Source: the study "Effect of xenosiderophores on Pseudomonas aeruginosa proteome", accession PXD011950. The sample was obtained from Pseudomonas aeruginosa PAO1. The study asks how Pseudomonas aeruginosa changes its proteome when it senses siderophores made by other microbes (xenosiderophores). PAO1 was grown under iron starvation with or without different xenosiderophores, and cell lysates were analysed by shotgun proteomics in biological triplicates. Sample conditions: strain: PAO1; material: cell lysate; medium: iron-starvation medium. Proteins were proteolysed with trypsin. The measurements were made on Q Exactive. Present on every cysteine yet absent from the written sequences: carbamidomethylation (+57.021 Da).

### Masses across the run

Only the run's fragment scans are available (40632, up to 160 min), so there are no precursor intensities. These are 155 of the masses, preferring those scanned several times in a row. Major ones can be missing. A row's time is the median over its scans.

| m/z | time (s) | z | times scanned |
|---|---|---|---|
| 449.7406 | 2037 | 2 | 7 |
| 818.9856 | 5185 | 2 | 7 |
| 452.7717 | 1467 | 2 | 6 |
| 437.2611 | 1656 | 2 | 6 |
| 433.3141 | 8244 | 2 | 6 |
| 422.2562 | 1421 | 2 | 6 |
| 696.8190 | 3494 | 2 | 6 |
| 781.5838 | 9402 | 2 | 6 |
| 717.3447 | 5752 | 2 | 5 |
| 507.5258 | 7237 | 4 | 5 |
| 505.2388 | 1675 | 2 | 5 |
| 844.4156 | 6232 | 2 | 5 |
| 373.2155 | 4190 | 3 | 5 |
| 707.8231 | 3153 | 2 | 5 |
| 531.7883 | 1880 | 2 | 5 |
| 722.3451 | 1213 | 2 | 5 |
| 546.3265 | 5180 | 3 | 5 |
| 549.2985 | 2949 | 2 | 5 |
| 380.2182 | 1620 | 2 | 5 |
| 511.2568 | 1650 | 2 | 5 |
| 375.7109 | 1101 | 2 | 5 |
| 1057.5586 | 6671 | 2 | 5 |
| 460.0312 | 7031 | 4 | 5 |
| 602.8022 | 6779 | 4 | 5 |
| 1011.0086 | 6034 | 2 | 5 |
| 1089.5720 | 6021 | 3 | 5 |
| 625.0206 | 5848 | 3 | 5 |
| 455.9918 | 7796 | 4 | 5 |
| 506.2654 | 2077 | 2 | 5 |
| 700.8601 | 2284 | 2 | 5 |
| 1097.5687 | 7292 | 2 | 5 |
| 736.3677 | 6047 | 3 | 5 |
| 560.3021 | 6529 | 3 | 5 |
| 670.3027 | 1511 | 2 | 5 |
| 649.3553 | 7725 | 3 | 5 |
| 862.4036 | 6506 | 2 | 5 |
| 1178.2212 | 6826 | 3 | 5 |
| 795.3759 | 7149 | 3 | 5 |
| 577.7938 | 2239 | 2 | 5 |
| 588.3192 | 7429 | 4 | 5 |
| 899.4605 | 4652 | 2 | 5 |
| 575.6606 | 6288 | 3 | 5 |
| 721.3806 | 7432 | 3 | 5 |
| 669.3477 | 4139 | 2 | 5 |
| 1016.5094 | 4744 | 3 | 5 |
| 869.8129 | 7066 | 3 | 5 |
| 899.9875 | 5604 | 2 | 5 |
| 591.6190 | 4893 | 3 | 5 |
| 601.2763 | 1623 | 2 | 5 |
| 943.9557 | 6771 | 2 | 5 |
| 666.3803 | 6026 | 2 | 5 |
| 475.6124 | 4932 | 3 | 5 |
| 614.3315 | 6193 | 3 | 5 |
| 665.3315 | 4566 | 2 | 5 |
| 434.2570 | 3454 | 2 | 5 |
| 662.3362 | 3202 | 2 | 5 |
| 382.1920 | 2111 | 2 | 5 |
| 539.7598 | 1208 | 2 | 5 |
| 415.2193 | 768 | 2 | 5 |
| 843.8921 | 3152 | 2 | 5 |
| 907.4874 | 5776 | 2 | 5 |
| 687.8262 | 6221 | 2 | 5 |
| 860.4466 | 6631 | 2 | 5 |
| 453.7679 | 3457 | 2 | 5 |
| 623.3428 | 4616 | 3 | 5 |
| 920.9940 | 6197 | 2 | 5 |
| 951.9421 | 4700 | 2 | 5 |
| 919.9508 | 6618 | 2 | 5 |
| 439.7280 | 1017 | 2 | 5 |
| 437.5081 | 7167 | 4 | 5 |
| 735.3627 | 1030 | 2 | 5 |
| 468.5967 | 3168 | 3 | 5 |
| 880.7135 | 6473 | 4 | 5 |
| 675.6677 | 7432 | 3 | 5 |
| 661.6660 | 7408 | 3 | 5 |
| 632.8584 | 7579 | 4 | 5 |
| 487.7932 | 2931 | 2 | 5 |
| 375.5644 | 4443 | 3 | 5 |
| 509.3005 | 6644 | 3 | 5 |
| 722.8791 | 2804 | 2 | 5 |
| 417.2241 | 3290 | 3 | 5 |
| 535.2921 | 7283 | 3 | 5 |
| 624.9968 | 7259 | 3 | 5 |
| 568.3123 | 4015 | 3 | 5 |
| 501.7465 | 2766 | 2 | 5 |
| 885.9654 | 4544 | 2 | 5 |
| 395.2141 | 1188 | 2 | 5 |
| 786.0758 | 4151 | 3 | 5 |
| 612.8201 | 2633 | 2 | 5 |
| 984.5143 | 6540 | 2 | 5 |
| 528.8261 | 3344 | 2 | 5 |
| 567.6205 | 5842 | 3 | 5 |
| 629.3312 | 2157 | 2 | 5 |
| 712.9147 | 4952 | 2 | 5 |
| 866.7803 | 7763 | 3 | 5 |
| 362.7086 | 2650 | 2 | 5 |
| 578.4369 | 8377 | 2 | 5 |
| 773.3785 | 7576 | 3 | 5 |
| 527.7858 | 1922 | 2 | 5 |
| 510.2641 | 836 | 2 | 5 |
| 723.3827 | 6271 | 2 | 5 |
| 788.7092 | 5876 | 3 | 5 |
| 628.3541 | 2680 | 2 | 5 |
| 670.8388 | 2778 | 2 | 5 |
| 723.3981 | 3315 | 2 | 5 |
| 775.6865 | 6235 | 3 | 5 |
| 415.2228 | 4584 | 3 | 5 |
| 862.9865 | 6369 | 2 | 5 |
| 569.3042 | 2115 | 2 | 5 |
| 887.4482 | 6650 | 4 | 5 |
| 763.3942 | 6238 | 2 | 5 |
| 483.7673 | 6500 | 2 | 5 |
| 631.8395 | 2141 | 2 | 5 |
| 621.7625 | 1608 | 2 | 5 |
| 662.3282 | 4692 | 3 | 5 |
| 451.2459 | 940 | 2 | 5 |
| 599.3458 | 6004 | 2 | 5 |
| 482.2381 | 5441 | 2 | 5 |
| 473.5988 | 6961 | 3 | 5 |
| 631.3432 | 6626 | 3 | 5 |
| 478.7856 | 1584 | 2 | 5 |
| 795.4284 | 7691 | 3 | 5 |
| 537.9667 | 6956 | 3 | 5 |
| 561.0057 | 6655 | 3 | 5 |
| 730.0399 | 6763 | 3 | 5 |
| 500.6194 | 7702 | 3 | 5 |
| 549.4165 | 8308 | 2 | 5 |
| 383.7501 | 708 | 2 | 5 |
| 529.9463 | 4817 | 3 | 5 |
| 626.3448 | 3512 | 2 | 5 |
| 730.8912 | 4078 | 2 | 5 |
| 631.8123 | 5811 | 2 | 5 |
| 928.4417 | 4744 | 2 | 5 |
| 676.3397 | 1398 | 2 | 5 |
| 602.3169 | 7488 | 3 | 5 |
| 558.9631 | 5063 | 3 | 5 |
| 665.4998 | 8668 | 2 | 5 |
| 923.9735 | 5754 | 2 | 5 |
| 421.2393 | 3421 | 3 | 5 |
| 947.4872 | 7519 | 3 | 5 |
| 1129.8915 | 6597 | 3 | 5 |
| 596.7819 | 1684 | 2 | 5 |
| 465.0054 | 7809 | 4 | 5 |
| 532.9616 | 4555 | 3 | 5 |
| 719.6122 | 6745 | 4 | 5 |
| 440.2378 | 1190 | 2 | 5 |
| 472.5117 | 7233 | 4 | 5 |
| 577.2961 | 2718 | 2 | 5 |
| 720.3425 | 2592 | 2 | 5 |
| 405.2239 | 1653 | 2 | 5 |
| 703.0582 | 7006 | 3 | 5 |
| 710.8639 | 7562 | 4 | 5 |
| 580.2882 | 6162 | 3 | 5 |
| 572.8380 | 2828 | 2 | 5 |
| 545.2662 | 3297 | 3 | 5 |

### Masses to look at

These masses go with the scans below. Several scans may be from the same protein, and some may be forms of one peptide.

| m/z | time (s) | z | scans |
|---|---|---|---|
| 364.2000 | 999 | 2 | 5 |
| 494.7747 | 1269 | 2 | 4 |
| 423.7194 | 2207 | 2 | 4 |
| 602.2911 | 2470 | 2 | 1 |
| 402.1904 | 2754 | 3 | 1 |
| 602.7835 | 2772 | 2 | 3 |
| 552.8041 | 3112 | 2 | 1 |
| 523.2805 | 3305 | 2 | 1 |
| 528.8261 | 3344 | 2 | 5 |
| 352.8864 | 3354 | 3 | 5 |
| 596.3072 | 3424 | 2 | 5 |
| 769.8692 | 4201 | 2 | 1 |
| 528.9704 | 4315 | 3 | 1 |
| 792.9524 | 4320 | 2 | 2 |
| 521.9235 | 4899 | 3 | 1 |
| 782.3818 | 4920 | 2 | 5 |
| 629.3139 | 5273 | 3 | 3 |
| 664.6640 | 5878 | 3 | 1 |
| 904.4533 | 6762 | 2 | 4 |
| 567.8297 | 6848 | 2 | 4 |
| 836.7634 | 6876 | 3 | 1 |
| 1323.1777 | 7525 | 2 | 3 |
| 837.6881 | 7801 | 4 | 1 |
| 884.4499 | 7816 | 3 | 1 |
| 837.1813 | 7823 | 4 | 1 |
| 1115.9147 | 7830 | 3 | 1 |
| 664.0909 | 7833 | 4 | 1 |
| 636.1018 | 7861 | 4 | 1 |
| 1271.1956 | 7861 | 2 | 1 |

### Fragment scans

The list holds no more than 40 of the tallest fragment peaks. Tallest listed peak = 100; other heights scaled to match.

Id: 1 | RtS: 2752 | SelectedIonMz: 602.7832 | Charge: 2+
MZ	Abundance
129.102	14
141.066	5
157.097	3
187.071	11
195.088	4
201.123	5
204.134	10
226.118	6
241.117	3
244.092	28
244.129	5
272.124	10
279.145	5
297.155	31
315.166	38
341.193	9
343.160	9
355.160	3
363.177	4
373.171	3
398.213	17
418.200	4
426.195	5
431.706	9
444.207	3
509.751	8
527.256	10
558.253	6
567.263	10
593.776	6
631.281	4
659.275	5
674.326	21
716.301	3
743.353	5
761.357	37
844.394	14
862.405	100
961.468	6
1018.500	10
Peptide matches:
#1 AN[Deamidated]GVTSFEGHGK (almost certain)
Source protein: Dihydrolipoyl dehydrogenase (lpdG, Q9I3D1)
Peaks accounted for:
  204.13 y2
  341.19 y3
  398.21 y4
  527.26 y5
  674.33 y6
  761.36 y7
  862.41 y8
  431.71 y8²⁺
  961.47 y9
  1018.50 y10
  509.75 y10²⁺
  567.26 y11²⁺
  187.07 b2
  244.09 b3
  343.16 b4
  444.21 b5
  129.10 y1-H2O
  743.35 y7-H2O
  844.39 y8-H2O
  558.25 y11-H2O²⁺
  426.20 b5-H2O
  315.17 a4
  593.78 precursor-H2O²⁺
  157.10 internal GV
  195.09 internal GH
  201.12 internal VT
  272.12 internal N[Deamidated]GV
  373.17 internal N[Deamidated]GVT

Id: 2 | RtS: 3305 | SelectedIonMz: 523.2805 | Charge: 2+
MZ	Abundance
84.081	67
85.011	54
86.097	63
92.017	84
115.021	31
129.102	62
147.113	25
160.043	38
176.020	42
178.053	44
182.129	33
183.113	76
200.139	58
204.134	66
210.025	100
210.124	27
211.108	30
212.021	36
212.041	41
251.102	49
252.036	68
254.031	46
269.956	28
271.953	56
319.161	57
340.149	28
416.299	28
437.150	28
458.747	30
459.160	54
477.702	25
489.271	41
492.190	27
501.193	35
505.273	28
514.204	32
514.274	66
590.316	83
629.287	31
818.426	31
Peptide matches:
#1 QVEVTGLDGK (almost certain)
Source protein: Dihydrolipoyl dehydrogenase (lpdG, Q9I3D1)
Peaks accounted for:
  147.11 y1
  204.13 y2
  319.16 y3
  489.27 y5
  590.32 y6
  818.43 y8
  129.10 y1-H2O
  210.12 b2-H2O
  211.11 b2-NH3
  340.15 b3-NH3
  200.14 a2
  514.27 precursor-H2O²⁺
  84.08 K-NH3 immonium
  86.10 L/I immonium

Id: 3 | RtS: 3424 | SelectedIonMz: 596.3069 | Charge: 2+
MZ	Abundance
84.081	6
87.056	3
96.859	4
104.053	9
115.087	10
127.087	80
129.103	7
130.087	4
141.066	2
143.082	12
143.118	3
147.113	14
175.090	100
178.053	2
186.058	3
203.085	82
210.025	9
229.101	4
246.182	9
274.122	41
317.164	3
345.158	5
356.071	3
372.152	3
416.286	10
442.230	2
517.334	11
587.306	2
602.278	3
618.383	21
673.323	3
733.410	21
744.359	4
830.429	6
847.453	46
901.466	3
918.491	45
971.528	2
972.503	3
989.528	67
Peptide matches:
#1 AMAANDTTGLVK (almost certain)
Source protein: Dihydrolipoyl dehydrogenase (lpdG, Q9I3D1)
Peaks accounted for:
  147.11 y1
  246.18 y2
  416.29 y4
  517.33 y5
  618.38 y6
  733.41 y7
  847.45 y8
  918.49 y9
  989.53 y10
  203.09 b2
  274.12 b3
  345.16 b4
  129.10 y1-H2O
  130.09 y1-NH3
  830.43 y8-NH3
  901.47 y9-NH3
  972.50 y10-NH3
  175.09 a2
  317.16 a4
  587.31 precursor-H2O²⁺
  115.09 internal AA-CO
  143.08 internal AA
  372.15 internal AAND
  84.08 K-NH3 immonium
  87.06 N immonium
  104.05 M immonium

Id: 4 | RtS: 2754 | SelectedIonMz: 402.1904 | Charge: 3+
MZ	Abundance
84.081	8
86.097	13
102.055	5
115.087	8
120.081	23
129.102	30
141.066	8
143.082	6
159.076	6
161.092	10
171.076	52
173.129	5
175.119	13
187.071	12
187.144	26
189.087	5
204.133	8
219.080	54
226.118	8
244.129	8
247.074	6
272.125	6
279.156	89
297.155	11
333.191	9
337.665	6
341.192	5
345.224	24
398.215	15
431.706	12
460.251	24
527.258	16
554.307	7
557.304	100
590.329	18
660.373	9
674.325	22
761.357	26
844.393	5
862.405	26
Same neutral mass as scan 1, at another charge and at about the same time. The peaks in common include that scan's y2, y3, y4, y5, y6, y7, y8 and y8²⁺.
Peptide matches:
#1 AN[Deamidated]GVTSFEGHGK (almost certain)
Source protein: Dihydrolipoyl dehydrogenase (lpdG, Q9I3D1)
Peaks accounted for:
  204.13 y2
  341.19 y3
  398.22 y4
  527.26 y5
  674.33 y6
  337.67 y6²⁺
  761.36 y7
  862.41 y8
  431.71 y8²⁺
  187.07 b2
  129.10 y1-H2O
  844.39 y8-H2O
  159.08 a2
  272.13 internal N[Deamidated]GV
  84.08 K-NH3 immonium
  102.06 E immonium
  120.08 F immonium

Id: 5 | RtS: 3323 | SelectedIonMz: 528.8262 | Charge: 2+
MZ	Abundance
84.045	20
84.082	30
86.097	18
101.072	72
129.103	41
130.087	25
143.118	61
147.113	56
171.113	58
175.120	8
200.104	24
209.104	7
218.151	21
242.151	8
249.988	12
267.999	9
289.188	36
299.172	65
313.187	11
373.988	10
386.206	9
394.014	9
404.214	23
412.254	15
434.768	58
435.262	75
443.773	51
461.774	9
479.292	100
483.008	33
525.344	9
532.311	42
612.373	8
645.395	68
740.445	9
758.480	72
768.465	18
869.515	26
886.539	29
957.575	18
Peptide matches:
#1 VAQLLKDAAK (almost certain)
Source protein: Small ribosomal subunit protein bS16 (rpsP, Q9HXP9)
Peaks accounted for:
  147.11 y1
  218.15 y2
  289.19 y3
  404.21 y4
  532.31 y5
  645.40 y6
  758.48 y7
  886.54 y8
  443.77 y8²⁺
  957.58 y9
  479.29 y9²⁺
  171.11 b2
  299.17 b3
  412.25 b4
  525.34 b5
  768.47 b7
  129.10 y1-H2O
  130.09 y1-NH3
  386.21 y4-H2O
  869.52 y8-NH3
  434.77 y8-H2O²⁺
  435.26 y8-NH3²⁺
  143.12 a2
  200.10 internal AQ
  242.15 internal QL
  313.19 internal AQL
  84.05 Q-NH3 immonium
  84.08 K-NH3 immonium
  86.10 L/I immonium
  101.07 Q immonium

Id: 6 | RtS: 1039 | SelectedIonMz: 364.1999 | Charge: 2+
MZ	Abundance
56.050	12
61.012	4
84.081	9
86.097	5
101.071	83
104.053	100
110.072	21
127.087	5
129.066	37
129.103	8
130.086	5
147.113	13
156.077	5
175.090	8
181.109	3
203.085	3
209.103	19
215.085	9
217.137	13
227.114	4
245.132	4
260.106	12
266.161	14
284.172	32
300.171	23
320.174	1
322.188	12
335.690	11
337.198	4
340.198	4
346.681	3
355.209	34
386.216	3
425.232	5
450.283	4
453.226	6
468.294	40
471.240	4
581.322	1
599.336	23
Peptide matches:
#1 GAMLAHK (almost certain)
Source protein: Dihydrolipoyl dehydrogenase (lpdG, Q9I3D1)
Peaks accounted for:
  147.11 y1
  284.17 y2
  355.21 y3
  468.29 y4
  599.34 y5
  300.17 y5²⁺
  335.69 y6²⁺
  129.07 b2
  260.11 b3
  129.10 y1-H2O
  130.09 y1-NH3
  266.16 y2-H2O
  337.20 y3-H2O
  450.28 y4-H2O
  101.07 a2
  175.09 internal AM-CO
  181.11 internal AH-CO
  203.09 internal AM
  209.10 internal AH
  217.14 internal ML-CO
  245.13 internal ML
  322.19 internal LAH
  453.23 internal MLAH
  84.08 K-NH3 immonium
  86.10 L/I immonium
  104.05 M immonium
  110.07 H immonium

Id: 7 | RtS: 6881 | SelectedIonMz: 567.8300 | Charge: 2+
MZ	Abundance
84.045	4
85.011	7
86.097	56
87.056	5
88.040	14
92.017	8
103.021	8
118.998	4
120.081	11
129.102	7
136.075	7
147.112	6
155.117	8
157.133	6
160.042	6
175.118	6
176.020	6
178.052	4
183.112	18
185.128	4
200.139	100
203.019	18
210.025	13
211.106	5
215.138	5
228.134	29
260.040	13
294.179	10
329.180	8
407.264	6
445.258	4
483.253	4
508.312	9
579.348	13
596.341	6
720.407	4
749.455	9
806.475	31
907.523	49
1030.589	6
Peptide matches:
#1 NLTGGIATLFK (almost certain)
Source protein: Dihydrolipoyl dehydrogenase (lpdG, Q9I3D1)
Peaks accounted for:
  147.11 y1
  294.18 y2
  407.26 y3
  508.31 y4
  579.35 y5
  749.46 y7
  806.48 y8
  907.52 y9
  228.13 b2
  329.18 b3
  129.10 y1-H2O
  445.26 y9-H2O²⁺
  211.11 b2-NH3
  87.06 a1
  200.14 a2
  157.13 internal IA-CO
  185.13 internal IA
  215.14 internal LT
  86.10 L/I immonium
  120.08 F immonium

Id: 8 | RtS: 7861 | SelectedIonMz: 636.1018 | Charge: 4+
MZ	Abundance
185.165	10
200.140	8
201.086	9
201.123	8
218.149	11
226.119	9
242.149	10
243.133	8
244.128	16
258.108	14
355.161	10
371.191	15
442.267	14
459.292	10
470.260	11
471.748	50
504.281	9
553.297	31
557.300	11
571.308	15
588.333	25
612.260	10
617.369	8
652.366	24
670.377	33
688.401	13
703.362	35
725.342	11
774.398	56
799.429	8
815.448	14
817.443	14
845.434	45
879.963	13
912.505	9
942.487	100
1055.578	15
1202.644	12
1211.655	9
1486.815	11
Peptide matches:
#1 LGAEVTVLEALDKFLPAADEQIAK (almost certain)
Source protein: Dihydrolipoyl dehydrogenase (lpdG, Q9I3D1)
Peaks accounted for:
  218.15 y2
  459.29 y4
  588.33 y5
  703.36 y6
  774.40 y7
  845.43 y8
  942.49 y9
  471.75 y9²⁺
  1055.58 y10
  1202.64 y11
  815.45 y15²⁺
  879.96 y16²⁺
  242.15 b3
  371.19 b4
  470.26 b5
  571.31 b6
  670.38 b7
  912.51 b9
  1211.66 b12
  1486.82 b14
  200.14 y2-H2O
  201.12 y2-NH3
  442.27 y4-NH3
  553.30 b6-H2O
  652.37 b7-H2O
  201.09 internal AE
  243.13 internal LE
  244.13 internal DK
  258.11 internal EQ
  355.16 internal PAAD
  504.28 internal LDKF
  612.26 internal PAADEQ

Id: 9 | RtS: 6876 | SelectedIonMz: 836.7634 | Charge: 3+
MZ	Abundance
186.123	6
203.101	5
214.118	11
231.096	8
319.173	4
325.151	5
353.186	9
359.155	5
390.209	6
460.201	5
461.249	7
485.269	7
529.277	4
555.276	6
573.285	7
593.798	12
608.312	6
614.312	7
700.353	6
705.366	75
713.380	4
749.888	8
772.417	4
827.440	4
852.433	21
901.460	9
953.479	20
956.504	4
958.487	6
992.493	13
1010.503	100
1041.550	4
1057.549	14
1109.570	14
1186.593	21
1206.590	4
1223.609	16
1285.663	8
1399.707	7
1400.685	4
Peptide matches:
#1 TEQTLKAEGVEVNVGTFPFAASGR (almost certain)
Source protein: Dihydrolipoyl dehydrogenase (lpdG, Q9I3D1)
Peaks accounted for:
  319.17 y3
  390.21 y4
  461.25 y5
  608.31 y6
  705.37 y7
  353.19 y7²⁺
  852.43 y8
  953.48 y9
  1010.50 y10
  1109.57 y11
  1223.61 y12
  231.10 b2
  359.16 b3
  460.20 b4
  573.29 b5
  772.42 b7
  901.46 b8
  958.49 b9
  1057.55 b10
  529.28 b10²⁺
  1186.59 b11
  593.80 b11²⁺
  1285.66 b12
  1399.71 b13
  700.35 b13²⁺
  749.89 b14²⁺
  992.49 y10-H2O
  1206.59 y12-NH3
  555.28 b5-H2O
  203.10 a2
  186.12 internal VN-CO
  214.12 internal VN

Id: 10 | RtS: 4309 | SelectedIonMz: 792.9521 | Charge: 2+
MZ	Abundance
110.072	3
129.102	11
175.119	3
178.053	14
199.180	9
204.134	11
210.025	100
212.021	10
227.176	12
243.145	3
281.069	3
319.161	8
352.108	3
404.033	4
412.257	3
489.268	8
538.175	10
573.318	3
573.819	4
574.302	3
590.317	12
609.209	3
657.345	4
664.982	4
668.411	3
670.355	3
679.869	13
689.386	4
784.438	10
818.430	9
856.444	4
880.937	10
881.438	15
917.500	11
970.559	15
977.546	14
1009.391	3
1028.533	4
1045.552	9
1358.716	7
Relative to scan 2, this peptide measures about 539.34 Da heavier. The peaks in common include that scan's y2, y3, y5, y6 and y8.
Peptide matches:
#1 LLANKQVEVTGLDGK (almost certain)
Source protein: Dihydrolipoyl dehydrogenase (lpdG, Q9I3D1)
Peaks accounted for:
  204.13 y2
  319.16 y3
  489.27 y5
  590.32 y6
  689.39 y7
  818.43 y8
  917.50 y9
  1045.55 y10
  1358.72 y13
  679.87 y13²⁺
  227.18 b2
  412.26 b4
  668.41 b6
  129.10 y1-H2O
  1028.53 y10-NH3
  199.18 a2
  784.44 precursor-NH3²⁺

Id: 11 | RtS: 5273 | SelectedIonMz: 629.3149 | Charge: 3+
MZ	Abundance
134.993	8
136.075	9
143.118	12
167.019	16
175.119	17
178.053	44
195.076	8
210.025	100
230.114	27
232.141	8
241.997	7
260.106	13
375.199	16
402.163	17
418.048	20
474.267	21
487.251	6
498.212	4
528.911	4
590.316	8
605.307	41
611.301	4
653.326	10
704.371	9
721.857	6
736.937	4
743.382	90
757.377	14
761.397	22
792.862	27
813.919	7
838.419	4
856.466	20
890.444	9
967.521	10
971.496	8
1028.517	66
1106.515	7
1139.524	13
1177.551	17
Peptide matches:
#1 GAMLAHKASEEGVMVAER (almost certain)
Source protein: Dihydrolipoyl dehydrogenase (lpdG, Q9I3D1)
Peaks accounted for:
  175.12 y1
  375.20 y3
  474.27 y4
  605.31 y5
  704.37 y6
  761.40 y7
  890.44 y8
  1106.52 y10
  1177.55 y11
  653.33 y12²⁺
  721.86 y13²⁺
  757.38 y14²⁺
  813.92 y15²⁺
  260.11 b3
  743.38 y7-H2O

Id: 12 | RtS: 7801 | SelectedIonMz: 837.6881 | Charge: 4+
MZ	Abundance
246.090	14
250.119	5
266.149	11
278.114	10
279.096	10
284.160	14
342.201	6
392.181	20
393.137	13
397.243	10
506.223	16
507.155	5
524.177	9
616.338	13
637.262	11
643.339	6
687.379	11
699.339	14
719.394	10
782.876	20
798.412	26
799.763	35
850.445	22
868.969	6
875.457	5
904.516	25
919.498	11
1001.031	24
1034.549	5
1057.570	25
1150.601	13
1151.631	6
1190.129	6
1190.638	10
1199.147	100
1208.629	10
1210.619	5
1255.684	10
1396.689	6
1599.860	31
Peptide matches:
#1 AQMNYDLIPSVIYTHPEIAWVGKTEQTLK with an M+2 precursor (highly likely)
Source protein: Dihydrolipoyl dehydrogenase (lpdG, Q9I3D1)
Peaks accounted for:
  719.39 y6
  904.52 y8
  1599.86 y14
  868.97 y15²⁺
  919.50 y16²⁺
  1001.03 y17²⁺
  1057.57 y18²⁺
  1150.60 y20²⁺
  1199.15 y21²⁺
  799.76 y21³⁺
  1255.68 y22²⁺
  1190.13 y21-H2O²⁺
  1190.64 y21-NH3²⁺
  246.09 internal MN
  250.12 internal NY-CO
  266.15 internal PSV-H2O
  278.11 internal NY
  279.10 internal YD
  284.16 internal PSV
  342.20 internal DLI
  392.18 internal YDL
  397.24 internal IPSV
  506.22 internal NYDL

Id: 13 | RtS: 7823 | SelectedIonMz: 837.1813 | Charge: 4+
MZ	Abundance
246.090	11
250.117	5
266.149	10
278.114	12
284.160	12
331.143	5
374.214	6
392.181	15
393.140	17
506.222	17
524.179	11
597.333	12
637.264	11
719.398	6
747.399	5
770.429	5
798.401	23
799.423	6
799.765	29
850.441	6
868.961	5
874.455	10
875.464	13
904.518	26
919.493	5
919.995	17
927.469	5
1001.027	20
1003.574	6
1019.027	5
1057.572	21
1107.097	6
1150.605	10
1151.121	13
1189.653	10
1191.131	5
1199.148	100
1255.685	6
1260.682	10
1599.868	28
Peptide matches:
#1 AQMNYDLIPSVIYTHPEIAWVGKTEQTLK (highly likely)
Source protein: Dihydrolipoyl dehydrogenase (lpdG, Q9I3D1)
Peaks accounted for:
  719.40 y6
  904.52 y8
  1003.57 y9
  1189.65 y10
  1260.68 y11
  1599.87 y14
  868.96 y15²⁺
  919.49 y16²⁺
  1001.03 y17²⁺
  1057.57 y18²⁺
  1107.10 y19²⁺
  1150.61 y20²⁺
  1199.15 y21²⁺
  799.77 y21³⁺
  1255.69 y22²⁺
  331.14 b3
  246.09 internal MN
  250.12 internal NY-CO
  266.15 internal PSV-H2O
  278.11 internal NY
  284.16 internal PSV
  392.18 internal YDL
  393.14 internal NYD
  506.22 internal NYDL
  524.18 internal MNYD

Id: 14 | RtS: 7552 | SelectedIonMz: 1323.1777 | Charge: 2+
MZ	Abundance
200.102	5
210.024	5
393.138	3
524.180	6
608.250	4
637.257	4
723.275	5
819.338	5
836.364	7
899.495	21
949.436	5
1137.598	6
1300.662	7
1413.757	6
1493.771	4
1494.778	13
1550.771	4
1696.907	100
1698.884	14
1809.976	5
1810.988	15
Peptide matches:
#1 AQMNYDLIPSVIYTHPEIAWVGK (highly likely)
Source protein: Dihydrolipoyl dehydrogenase (lpdG, Q9I3D1)
Peaks accounted for:
  899.50 y8
  1137.60 y10
  1300.66 y11
  1413.76 y12
  1696.91 y15
  1809.98 y16
  200.10 b2
  608.25 b5
  723.28 b6
  836.36 b7
  949.44 b8
  819.34 b7-NH3
  393.14 internal NYD
  524.18 internal MNYD

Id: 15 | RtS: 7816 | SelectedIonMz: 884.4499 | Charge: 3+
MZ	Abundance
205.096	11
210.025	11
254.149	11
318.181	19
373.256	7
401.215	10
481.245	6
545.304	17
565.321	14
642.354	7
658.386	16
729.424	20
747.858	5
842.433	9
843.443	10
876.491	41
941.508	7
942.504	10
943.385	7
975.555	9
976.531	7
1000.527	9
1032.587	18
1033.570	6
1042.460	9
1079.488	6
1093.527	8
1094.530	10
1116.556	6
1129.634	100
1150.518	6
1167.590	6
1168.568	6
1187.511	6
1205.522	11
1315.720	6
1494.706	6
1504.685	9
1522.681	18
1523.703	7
Peptide matches:
#1 GFIYVDDHCKTSVPGVFAIGDVVR (almost certain)
Source protein: Dihydrolipoyl dehydrogenase (lpdG, Q9I3D1)
Peaks accounted for:
  373.26 y3
  545.30 y5
  658.39 y6
  729.42 y7
  876.49 y8
  975.56 y9
  1032.59 y10
  1129.63 y11
  565.32 y11²⁺
  1315.72 y13
  1167.59 y21²⁺
  205.10 b2
  318.18 b3
  481.25 b4
  1522.68 b13
  1504.69 b13-H2O
  1494.71 a13
  254.15 internal VPG
Probably mixed in: SLEAQAHQDLPFEQLVEALQPER (3+), giving y3 401.22, y5 642.35, y7 842.43, y8 941.51, b10 1093.53

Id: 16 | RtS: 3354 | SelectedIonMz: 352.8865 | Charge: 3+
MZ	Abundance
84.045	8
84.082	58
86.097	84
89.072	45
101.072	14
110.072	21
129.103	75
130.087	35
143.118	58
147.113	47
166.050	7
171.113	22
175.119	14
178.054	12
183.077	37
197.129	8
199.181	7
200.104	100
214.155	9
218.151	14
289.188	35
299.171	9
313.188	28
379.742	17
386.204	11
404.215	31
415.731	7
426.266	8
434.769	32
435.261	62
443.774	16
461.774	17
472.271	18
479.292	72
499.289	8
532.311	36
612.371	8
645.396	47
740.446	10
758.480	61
Same neutral mass as scan 5, at another charge. Shared peaks include that scan's y2, y3, y4, y5, y6, y7, y8²⁺ and y9²⁺.
Peptide matches:
#1 VAQLLKDAAK (almost certain)
Source protein: Small ribosomal subunit protein bS16 (rpsP, Q9HXP9)
Peaks accounted for:
  147.11 y1
  218.15 y2
  289.19 y3
  404.22 y4
  532.31 y5
  645.40 y6
  758.48 y7
  379.74 y7²⁺
  443.77 y8²⁺
  479.29 y9²⁺
  171.11 b2
  299.17 b3
  129.10 y1-H2O
  130.09 y1-NH3
  386.20 y4-H2O
  434.77 y8-H2O²⁺
  435.26 y8-NH3²⁺
  143.12 a2
  200.10 internal AQ
  313.19 internal AQL
  84.05 Q-NH3 immonium
  84.08 K-NH3 immonium
  86.10 L/I immonium
  101.07 Q immonium

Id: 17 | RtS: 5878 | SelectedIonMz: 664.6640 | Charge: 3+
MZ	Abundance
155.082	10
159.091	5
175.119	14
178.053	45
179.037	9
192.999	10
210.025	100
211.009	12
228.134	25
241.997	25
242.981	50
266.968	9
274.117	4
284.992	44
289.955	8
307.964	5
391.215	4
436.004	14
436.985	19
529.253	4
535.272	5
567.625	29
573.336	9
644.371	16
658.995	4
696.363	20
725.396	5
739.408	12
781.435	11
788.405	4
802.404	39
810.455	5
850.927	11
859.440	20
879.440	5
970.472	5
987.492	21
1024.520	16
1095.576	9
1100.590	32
Peptide matches:
#1 FSGPPDGPAAAGWHAAEVVR (almost certain)
Source protein: Uncharacterized protein (CAZ10_22400, A0A2V3FZ75)
Peaks accounted for:
  175.12 y1
  573.34 y5
  644.37 y6
  781.44 y7
  391.22 y7²⁺
  1024.52 y9
  1095.58 y10
  696.36 y14²⁺
  802.40 y16²⁺
  850.93 y17²⁺
  567.63 y17³⁺
  879.44 y18²⁺
  274.12 b3-H2O
  659.00 precursor-NH3³⁺
  159.09 W immonium

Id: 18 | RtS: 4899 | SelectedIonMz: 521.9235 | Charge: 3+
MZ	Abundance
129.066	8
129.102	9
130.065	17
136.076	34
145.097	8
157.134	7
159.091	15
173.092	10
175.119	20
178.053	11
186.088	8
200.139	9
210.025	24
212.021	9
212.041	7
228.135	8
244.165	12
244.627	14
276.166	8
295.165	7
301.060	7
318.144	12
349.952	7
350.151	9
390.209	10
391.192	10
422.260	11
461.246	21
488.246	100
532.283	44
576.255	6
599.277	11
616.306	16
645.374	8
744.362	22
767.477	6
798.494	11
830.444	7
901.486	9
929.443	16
Peptide matches:
#1 ATYWLGQGAQPSER (almost certain)
Source protein: Small ribosomal subunit protein bS16 (rpsP, Q9HXP9)
Peaks accounted for:
  175.12 y1
  391.19 y3
  488.25 y4
  244.63 y4²⁺
  616.31 y5
  744.36 y7
  929.44 y9
  173.09 b2
  599.28 y5-NH3
  318.14 b3-H2O
  145.10 a2
  129.07 internal GA
  186.09 internal GQ
  350.15 internal YW
  136.08 Y immonium
  159.09 W immonium

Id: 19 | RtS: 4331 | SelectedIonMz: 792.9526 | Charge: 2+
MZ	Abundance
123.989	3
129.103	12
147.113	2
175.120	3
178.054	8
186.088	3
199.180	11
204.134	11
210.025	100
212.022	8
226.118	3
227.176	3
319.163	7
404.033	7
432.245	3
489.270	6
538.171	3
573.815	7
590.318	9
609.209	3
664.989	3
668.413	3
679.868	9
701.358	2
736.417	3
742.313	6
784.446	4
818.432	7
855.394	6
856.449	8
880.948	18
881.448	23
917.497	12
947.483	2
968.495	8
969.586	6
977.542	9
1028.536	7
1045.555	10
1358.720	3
Same precursor as scan 10 and at about the same time. The peaks in common include that scan's y3, y5, y6, y8, y9, y10, y13 and y13²⁺.
Peptide matches:
#1 LLANKQVEVTGLDGK (almost certain)
Source protein: Dihydrolipoyl dehydrogenase (lpdG, Q9I3D1)
Peaks accounted for:
  147.11 y1
  204.13 y2
  319.16 y3
  432.25 y4
  489.27 y5
  590.32 y6
  818.43 y8
  917.50 y9
  1045.56 y10
  1358.72 y13
  679.87 y13²⁺
  736.42 y14²⁺
  227.18 b2
  668.41 b6
  129.10 y1-H2O
  1028.54 y10-NH3
  199.18 a2
  784.45 precursor-NH3²⁺

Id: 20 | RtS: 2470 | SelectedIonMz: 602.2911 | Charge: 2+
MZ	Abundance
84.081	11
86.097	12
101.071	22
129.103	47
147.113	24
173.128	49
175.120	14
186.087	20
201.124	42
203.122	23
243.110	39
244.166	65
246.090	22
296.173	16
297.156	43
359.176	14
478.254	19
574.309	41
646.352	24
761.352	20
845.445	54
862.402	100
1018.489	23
Relative to scan 4, this peptide measures about 0.98 Da lighter. The peaks in common include scan 4's y7 and y8. Shifted by that mass: that scan's b2 to 186.09.
Peptide matches:
#1 ANGVTSFEGHGK (highly likely)
Source protein: Dihydrolipoyl dehydrogenase (lpdG, Q9I3D1)
Peaks accounted for:
  147.11 y1
  761.35 y7
  862.40 y8
  1018.49 y10
  186.09 b2
  243.11 b3
  129.10 y1-H2O
  84.08 K-NH3 immonium

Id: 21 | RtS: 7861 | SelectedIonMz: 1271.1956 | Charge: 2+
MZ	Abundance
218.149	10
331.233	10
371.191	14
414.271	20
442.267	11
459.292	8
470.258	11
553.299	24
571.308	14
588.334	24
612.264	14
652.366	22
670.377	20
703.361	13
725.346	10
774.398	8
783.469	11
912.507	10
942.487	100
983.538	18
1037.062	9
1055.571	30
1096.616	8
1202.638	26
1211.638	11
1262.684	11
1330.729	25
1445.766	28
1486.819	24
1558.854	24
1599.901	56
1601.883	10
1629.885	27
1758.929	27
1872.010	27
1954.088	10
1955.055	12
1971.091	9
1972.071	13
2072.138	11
The same neutral mass as scan 8, in a different charge state and at about the same time. The peaks in common include scan 8's y2, y4, y5, y6, y7, y9, y10 and y11.
Peptide matches:
#1 LGAEVTVLEALDKFLPAADEQIAK (almost certain)
Source protein: Dihydrolipoyl dehydrogenase (lpdG, Q9I3D1)
Peaks accounted for:
  218.15 y2
  331.23 y3
  459.29 y4
  588.33 y5
  703.36 y6
  774.40 y7
  942.49 y9
  1055.57 y10
  1202.64 y11
  1330.73 y12
  1445.77 y13
  1558.85 y14
  1629.89 y15
  1758.93 y16
  1872.01 y17
  1971.09 y18
  2072.14 y19
  371.19 b4
  470.26 b5
  571.31 b6
  670.38 b7
  783.47 b8
  912.51 b9
  983.54 b10
  1096.62 b11
  1211.64 b12
  1486.82 b14
  1599.90 b15
  442.27 y4-NH3
  553.30 b6-H2O
  652.37 b7-H2O
  1262.68 precursor-NH3²⁺
  612.26 internal PAADEQ

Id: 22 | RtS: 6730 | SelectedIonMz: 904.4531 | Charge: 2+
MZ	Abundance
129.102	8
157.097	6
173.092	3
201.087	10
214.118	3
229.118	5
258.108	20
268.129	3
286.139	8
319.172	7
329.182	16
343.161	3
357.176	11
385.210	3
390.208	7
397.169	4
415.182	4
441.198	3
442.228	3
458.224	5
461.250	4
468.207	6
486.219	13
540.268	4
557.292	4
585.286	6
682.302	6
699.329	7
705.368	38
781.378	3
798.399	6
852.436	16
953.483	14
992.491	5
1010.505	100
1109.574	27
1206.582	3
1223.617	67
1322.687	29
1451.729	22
Against scan 9, the neutral mass is about 700.38 Da lighter. Shared peaks include scan 9's y4, y5, y7, y8, y9, y10, y11 and y12. Shifted by that mass: that scan's b8 to 201.09 (b2 here), b9 to 258.11 (b3 here), b10 to 357.18 (b4 here), b11 to 486.22 (b5 here), b12 to 585.29 (b6 here).
Peptide matches:
#1 AEGVEVNVGTFPFAASGR (almost certain)
Source protein: Dihydrolipoyl dehydrogenase (lpdG, Q9I3D1)
Peaks accounted for:
  319.17 y3
  390.21 y4
  461.25 y5
  705.37 y7
  852.44 y8
  953.48 y9
  1010.51 y10
  1109.57 y11
  1223.62 y12
  1322.69 y13
  1451.73 y14
  201.09 b2
  258.11 b3
  357.18 b4
  486.22 b5
  585.29 b6
  699.33 b7
  798.40 b8
  992.49 y10-H2O
  1206.58 y12-NH3
  468.21 b5-H2O
  682.30 b7-NH3
  781.38 b8-NH3
  173.09 a2
  329.18 a4
  458.22 a5
  557.29 a6
  129.10 internal GV-CO
  157.10 internal GV
  214.12 internal VN
  229.12 internal VE
  268.13 internal EGV-H2O
  286.14 internal EGV
  343.16 internal EVN
  385.21 internal GVEV
  415.18 internal EGVE
  442.23 internal VEVN

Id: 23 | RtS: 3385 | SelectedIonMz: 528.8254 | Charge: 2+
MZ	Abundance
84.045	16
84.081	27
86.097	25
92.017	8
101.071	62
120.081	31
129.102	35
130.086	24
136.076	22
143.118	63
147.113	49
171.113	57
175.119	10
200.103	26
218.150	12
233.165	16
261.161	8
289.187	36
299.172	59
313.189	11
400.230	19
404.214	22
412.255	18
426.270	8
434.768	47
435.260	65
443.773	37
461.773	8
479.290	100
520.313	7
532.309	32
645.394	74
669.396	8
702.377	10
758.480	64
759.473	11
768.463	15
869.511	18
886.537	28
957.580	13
Same neutral mass as scan 16, in a different charge state. Recurring here: scan 16's y2, y3, y4, y5, y6, y7, y8²⁺ and y9²⁺.
Peptide matches:
#1 VAQLLKDAAK (almost certain)
Source protein: Small ribosomal subunit protein bS16 (rpsP, Q9HXP9)
Peaks accounted for:
  147.11 y1
  218.15 y2
  289.19 y3
  404.21 y4
  532.31 y5
  645.39 y6
  758.48 y7
  886.54 y8
  443.77 y8²⁺
  957.58 y9
  479.29 y9²⁺
  171.11 b2
  299.17 b3
  412.26 b4
  768.46 b7
  129.10 y1-H2O
  130.09 y1-NH3
  869.51 y8-NH3
  434.77 y8-H2O²⁺
  435.26 y8-NH3²⁺
  143.12 a2
  520.31 precursor-NH3²⁺
  200.10 internal AQ
  313.19 internal AQL
  426.27 internal AQLL
  84.05 Q-NH3 immonium
  84.08 K-NH3 immonium
  86.10 L/I immonium
  101.07 Q immonium

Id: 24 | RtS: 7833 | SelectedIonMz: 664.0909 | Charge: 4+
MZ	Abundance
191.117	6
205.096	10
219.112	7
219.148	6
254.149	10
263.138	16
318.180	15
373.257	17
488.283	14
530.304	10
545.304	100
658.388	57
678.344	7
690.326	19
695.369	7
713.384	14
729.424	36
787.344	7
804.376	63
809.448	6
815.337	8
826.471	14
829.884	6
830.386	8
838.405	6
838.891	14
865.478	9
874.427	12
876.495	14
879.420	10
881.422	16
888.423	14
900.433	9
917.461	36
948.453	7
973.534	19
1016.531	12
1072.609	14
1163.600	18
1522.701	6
Peptide matches:
#1 GFIYVDDHCKTSVPGVFAIGDVVR with an M+2 precursor (highly likely)
Source protein: Dihydrolipoyl dehydrogenase (lpdG, Q9I3D1)
Peaks accounted for:
  373.26 y3
  488.28 y4
  545.30 y5
  658.39 y6
  729.42 y7
  876.50 y8
  205.10 b2
  318.18 b3
  1522.70 b13
  838.89 b15²⁺
  888.42 b16²⁺
  829.88 b15-H2O²⁺
  879.42 b16-H2O²⁺
  191.12 internal FA-CO
  219.11 internal FA
  254.15 internal VPG
  263.14 internal YV
  830.39 b15-H2O²⁺ 13C

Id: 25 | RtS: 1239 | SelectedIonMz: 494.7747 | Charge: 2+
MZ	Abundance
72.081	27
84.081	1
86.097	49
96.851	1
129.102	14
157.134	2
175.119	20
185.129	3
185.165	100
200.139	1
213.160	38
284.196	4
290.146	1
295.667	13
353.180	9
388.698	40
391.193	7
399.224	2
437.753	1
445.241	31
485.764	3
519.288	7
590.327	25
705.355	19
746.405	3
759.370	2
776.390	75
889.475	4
Peptide matches:
#1 VIADAKTDR (almost certain)
Source protein: Dihydrolipoyl dehydrogenase (lpdG, Q9I3D1)
Peaks accounted for:
  175.12 y1
  290.15 y2
  391.19 y3
  519.29 y4
  590.33 y5
  295.67 y5²⁺
  705.36 y6
  353.18 y6²⁺
  776.39 y7
  388.70 y7²⁺
  889.48 y8
  445.24 y8²⁺
  213.16 b2
  284.20 b3
  399.22 b4
  759.37 y7-NH3
  185.17 a2
  157.13 internal IA-CO
  185.13 internal IA
  200.14 internal AK
  72.08 V immonium
  84.08 K-NH3 immonium
  86.10 L/I immonium

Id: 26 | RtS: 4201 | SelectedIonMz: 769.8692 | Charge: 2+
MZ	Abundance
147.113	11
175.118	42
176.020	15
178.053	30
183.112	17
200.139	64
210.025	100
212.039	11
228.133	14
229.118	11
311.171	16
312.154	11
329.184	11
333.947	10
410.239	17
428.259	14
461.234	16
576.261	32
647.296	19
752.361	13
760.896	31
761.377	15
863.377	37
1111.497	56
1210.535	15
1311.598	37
Peptide matches:
#1 QVTVTFTDAN[Deamidated]GEQK (almost certain)
Source protein: Dihydrolipoyl dehydrogenase (lpdG, Q9I3D1)
Peaks accounted for:
  147.11 y1
  461.23 y4
  576.26 y5
  647.30 y6
  863.38 y8
  1111.50 y10
  1210.54 y11
  1311.60 y12
  228.13 b2
  329.18 b3
  311.17 b3-H2O
  312.15 b3-NH3
  410.24 b4-H2O
  200.14 a2

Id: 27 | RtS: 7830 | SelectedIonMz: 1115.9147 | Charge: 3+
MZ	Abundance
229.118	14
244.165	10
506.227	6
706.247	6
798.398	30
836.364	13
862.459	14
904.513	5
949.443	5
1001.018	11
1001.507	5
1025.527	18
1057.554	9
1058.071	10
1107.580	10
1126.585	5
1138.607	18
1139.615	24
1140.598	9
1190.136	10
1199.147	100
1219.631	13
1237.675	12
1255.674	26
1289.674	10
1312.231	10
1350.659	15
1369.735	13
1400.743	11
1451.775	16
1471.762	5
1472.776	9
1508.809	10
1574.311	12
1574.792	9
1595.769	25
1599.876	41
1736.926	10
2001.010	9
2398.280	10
The same neutral mass as scan 13, in a different charge state and at about the same time. The peaks in common include that scan's y8, y14, y17²⁺, y18²⁺, y21²⁺ and y22²⁺.
Peptide matches:
#1 AQMNYDLIPSVIYTHPEIAWVGKTEQTLK (highly likely)
Source protein: Dihydrolipoyl dehydrogenase (lpdG, Q9I3D1)
Peaks accounted for:
  904.51 y8
  1599.88 y14
  1736.93 y15
  2001.01 y17
  1001.02 y17²⁺
  1057.55 y18²⁺
  1199.15 y21²⁺
  1255.67 y22²⁺
  1312.23 y23²⁺
  1369.74 y24²⁺
  836.36 b7
  949.44 b8
  1190.14 y21-H2O²⁺
  706.25 b6-NH3
  229.12 internal DL
  506.23 internal NYDL

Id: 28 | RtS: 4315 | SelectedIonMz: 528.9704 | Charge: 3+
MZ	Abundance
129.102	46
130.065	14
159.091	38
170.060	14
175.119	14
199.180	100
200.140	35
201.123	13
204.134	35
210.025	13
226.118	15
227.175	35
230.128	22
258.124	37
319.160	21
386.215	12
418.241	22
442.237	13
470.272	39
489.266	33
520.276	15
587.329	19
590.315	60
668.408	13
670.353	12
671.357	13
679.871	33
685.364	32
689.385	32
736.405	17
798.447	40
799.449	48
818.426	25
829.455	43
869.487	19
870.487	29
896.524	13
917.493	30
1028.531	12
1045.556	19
Same neutral mass as scan 10, in a different charge state and at about the same time. Shared peaks include that scan's y3, y5, y6, y7, y8, y9, y10 and y13²⁺.
Peptide matches:
#1 LLANKQVEVTGLDGK (almost certain)
Source protein: Dihydrolipoyl dehydrogenase (lpdG, Q9I3D1)
Peaks accounted for:
  204.13 y2
  319.16 y3
  489.27 y5
  590.32 y6
  689.39 y7
  818.43 y8
  917.49 y9
  1045.56 y10
  587.33 y11²⁺
  679.87 y13²⁺
  736.41 y14²⁺
  227.18 b2
  668.41 b6
  896.52 b8
  129.10 y1-H2O
  1028.53 y10-NH3
  671.36 y13-NH3²⁺
  199.18 a2
  201.12 internal VT
Probably mixed in: WALSQPTPR (2+), giving y1 175.12, b2 258.12, y4 470.27, y6 685.36, y7 798.45, y8 869.49

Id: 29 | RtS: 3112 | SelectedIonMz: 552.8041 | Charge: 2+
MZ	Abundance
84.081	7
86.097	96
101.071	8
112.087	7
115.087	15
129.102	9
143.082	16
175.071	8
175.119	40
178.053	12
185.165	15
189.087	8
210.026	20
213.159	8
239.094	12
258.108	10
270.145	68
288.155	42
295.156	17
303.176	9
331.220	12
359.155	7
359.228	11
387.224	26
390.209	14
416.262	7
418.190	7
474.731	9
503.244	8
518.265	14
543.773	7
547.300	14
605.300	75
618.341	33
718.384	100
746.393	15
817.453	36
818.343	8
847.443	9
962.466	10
Peptide matches:
#1 SSLVISQGASR (almost certain)
Source protein: Uncharacterized protein (CAZ10_22400, A0A2V3FZ75)
Peaks accounted for:
  175.12 y1
  390.21 y4
  518.27 y5
  605.30 y6
  718.38 y7
  817.45 y8
  175.07 b2
  288.16 b3
  387.22 b4
  270.15 b3-H2O
  359.23 a4
  185.17 internal LV-CO
  213.16 internal LV
  86.10 L/I immonium
  101.07 Q immonium
  112.09 R-NH3 immonium
Probably mixed in: AADTQAMLQR (2+), giving b2 143.08, b3 258.11, y2 303.18, b4 359.16, y3 416.26, y4 547.30, y5 618.34, y6 746.39, y7 847.44, y8 962.47

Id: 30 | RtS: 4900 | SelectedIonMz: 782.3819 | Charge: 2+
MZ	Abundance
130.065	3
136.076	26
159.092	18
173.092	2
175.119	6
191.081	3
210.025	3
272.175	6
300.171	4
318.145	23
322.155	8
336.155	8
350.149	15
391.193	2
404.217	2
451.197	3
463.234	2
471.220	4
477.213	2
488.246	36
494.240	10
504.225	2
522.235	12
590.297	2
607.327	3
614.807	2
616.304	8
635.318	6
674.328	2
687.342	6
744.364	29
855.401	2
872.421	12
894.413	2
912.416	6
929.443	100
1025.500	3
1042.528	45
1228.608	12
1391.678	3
The same neutral mass as scan 18, at another charge and at about the same time. Shared peaks include scan 18's b2, y1, y3, y4, y5, y7 and y9.
Peptide matches:
#1 ATYWLGQGAQPSER (almost certain)
Source protein: Small ribosomal subunit protein bS16 (rpsP, Q9HXP9)
Peaks accounted for:
  175.12 y1
  391.19 y3
  488.25 y4
  616.30 y5
  687.34 y6
  744.36 y7
  872.42 y8
  929.44 y9
  1042.53 y10
  1228.61 y11
  614.81 y11²⁺
  1391.68 y12
  173.09 b2
  336.16 b3
  522.24 b4
  635.32 b5
  471.22 y4-NH3
  855.40 y8-NH3
  912.42 y9-NH3
  1025.50 y10-NH3
  318.15 b3-H2O
  504.23 b4-H2O
  674.33 b6-H2O
  494.24 a4
  607.33 a5
  272.18 internal WL-CO
  300.17 internal WL
  322.16 internal YW-CO
  350.15 internal YW
  451.20 internal TYW
  463.23 internal YWL
  136.08 Y immonium
  159.09 W immonium

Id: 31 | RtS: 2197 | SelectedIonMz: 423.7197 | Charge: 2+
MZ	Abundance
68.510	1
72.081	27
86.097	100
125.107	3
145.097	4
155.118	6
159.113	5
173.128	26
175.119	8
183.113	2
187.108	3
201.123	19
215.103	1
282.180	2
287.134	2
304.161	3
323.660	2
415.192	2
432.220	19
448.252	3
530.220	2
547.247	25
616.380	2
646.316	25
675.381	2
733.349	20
Peptide matches:
#1 LSVDQER (almost certain)
Source protein: Small ribosomal subunit protein bS16 (rpsP, Q9HXP9)
Peaks accounted for:
  175.12 y1
  304.16 y2
  432.22 y3
  547.25 y4
  646.32 y5
  323.66 y5²⁺
  733.35 y6
  201.12 b2
  287.13 y2-NH3
  415.19 y3-NH3
  530.22 y4-NH3
  183.11 b2-H2O
  282.18 b3-H2O
  173.13 a2
  159.11 internal SV-CO
  187.11 internal SV
  215.10 internal VD
  72.08 V immonium
  86.10 L/I immonium

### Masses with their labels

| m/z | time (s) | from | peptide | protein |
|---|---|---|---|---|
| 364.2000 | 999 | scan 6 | GAMLAHK | lpdG |
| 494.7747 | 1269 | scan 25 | VIADAKTDR | lpdG |
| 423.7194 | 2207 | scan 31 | LSVDQER | rpsP |
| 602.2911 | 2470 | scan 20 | ANGVTSFEGHGK | lpdG |
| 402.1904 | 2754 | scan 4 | AN[Deamidated]GVTSFEGHGK | lpdG |
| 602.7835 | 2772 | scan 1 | AN[Deamidated]GVTSFEGHGK | lpdG |
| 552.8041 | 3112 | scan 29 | SSLVISQGASR | Uncharacterized protein (A0A2V3FZ75) |
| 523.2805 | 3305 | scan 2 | QVEVTGLDGK | lpdG |
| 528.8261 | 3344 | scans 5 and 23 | VAQLLKDAAK | rpsP |
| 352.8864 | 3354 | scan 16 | VAQLLKDAAK | rpsP |
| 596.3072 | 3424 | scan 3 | AMAANDTTGLVK | lpdG |
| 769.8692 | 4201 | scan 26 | QVTVTFTDAN[Deamidated]GEQK | lpdG |
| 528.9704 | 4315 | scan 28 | LLANKQVEVTGLDGK | lpdG |
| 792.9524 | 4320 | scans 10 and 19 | LLANKQVEVTGLDGK | lpdG |
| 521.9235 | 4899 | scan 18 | ATYWLGQGAQPSER | rpsP |
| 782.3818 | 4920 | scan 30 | ATYWLGQGAQPSER | rpsP |
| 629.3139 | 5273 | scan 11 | GAMLAHKASEEGVMVAER | lpdG |
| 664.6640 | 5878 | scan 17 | FSGPPDGPAAAGWHAAEVVR | Uncharacterized protein (A0A2V3FZ75) |
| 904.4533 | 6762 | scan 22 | AEGVEVNVGTFPFAASGR | lpdG |
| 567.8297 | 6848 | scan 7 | NLTGGIATLFK | lpdG |
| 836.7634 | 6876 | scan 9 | TEQTLKAEGVEVNVGTFPFAASGR | lpdG |
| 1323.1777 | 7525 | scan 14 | AQMNYDLIPSVIYTHPEIAWVGK | lpdG |
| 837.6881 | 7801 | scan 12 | AQMNYDLIPSVIYTHPEIAWVGKTEQTLK with an M+2 precursor | lpdG |
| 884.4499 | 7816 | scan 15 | GFIYVDDHCKTSVPGVFAIGDVVR | lpdG |
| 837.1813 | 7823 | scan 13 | AQMNYDLIPSVIYTHPEIAWVGKTEQTLK | lpdG |
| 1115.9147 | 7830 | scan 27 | AQMNYDLIPSVIYTHPEIAWVGKTEQTLK | lpdG |
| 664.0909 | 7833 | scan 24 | GFIYVDDHCKTSVPGVFAIGDVVR with an M+2 precursor | lpdG |
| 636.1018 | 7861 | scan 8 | LGAEVTVLEALDKFLPAADEQIAK | lpdG |
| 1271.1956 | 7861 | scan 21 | LGAEVTVLEALDKFLPAADEQIAK | lpdG |

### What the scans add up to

- Scans 1, 2, 3, 4, 6, 7, 8, 9, 10, 11, 12, 13, 14, 15, 19, 20, 21, 22, 24, 25, 26, 27 and 28: 15 peptides of Dihydrolipoyl dehydrogenase (lpdG, Q9I3D1). These scans cover residues 101-138, 203-226, 254-267, 299-340 and 346-413 of its 478 residues.
- Scans 5, 16, 18, 23, 30 and 31: 3 peptides of Small ribosomal subunit protein bS16 (rpsP, Q9HXP9). These scans cover residues 50-80 of its 83 residues.
- Scans 17 and 29: 2 peptides of Uncharacterized protein (CAZ10_22400, A0A2V3FZ75). These scans cover residues 66-76 and 92-111 of its 121 residues.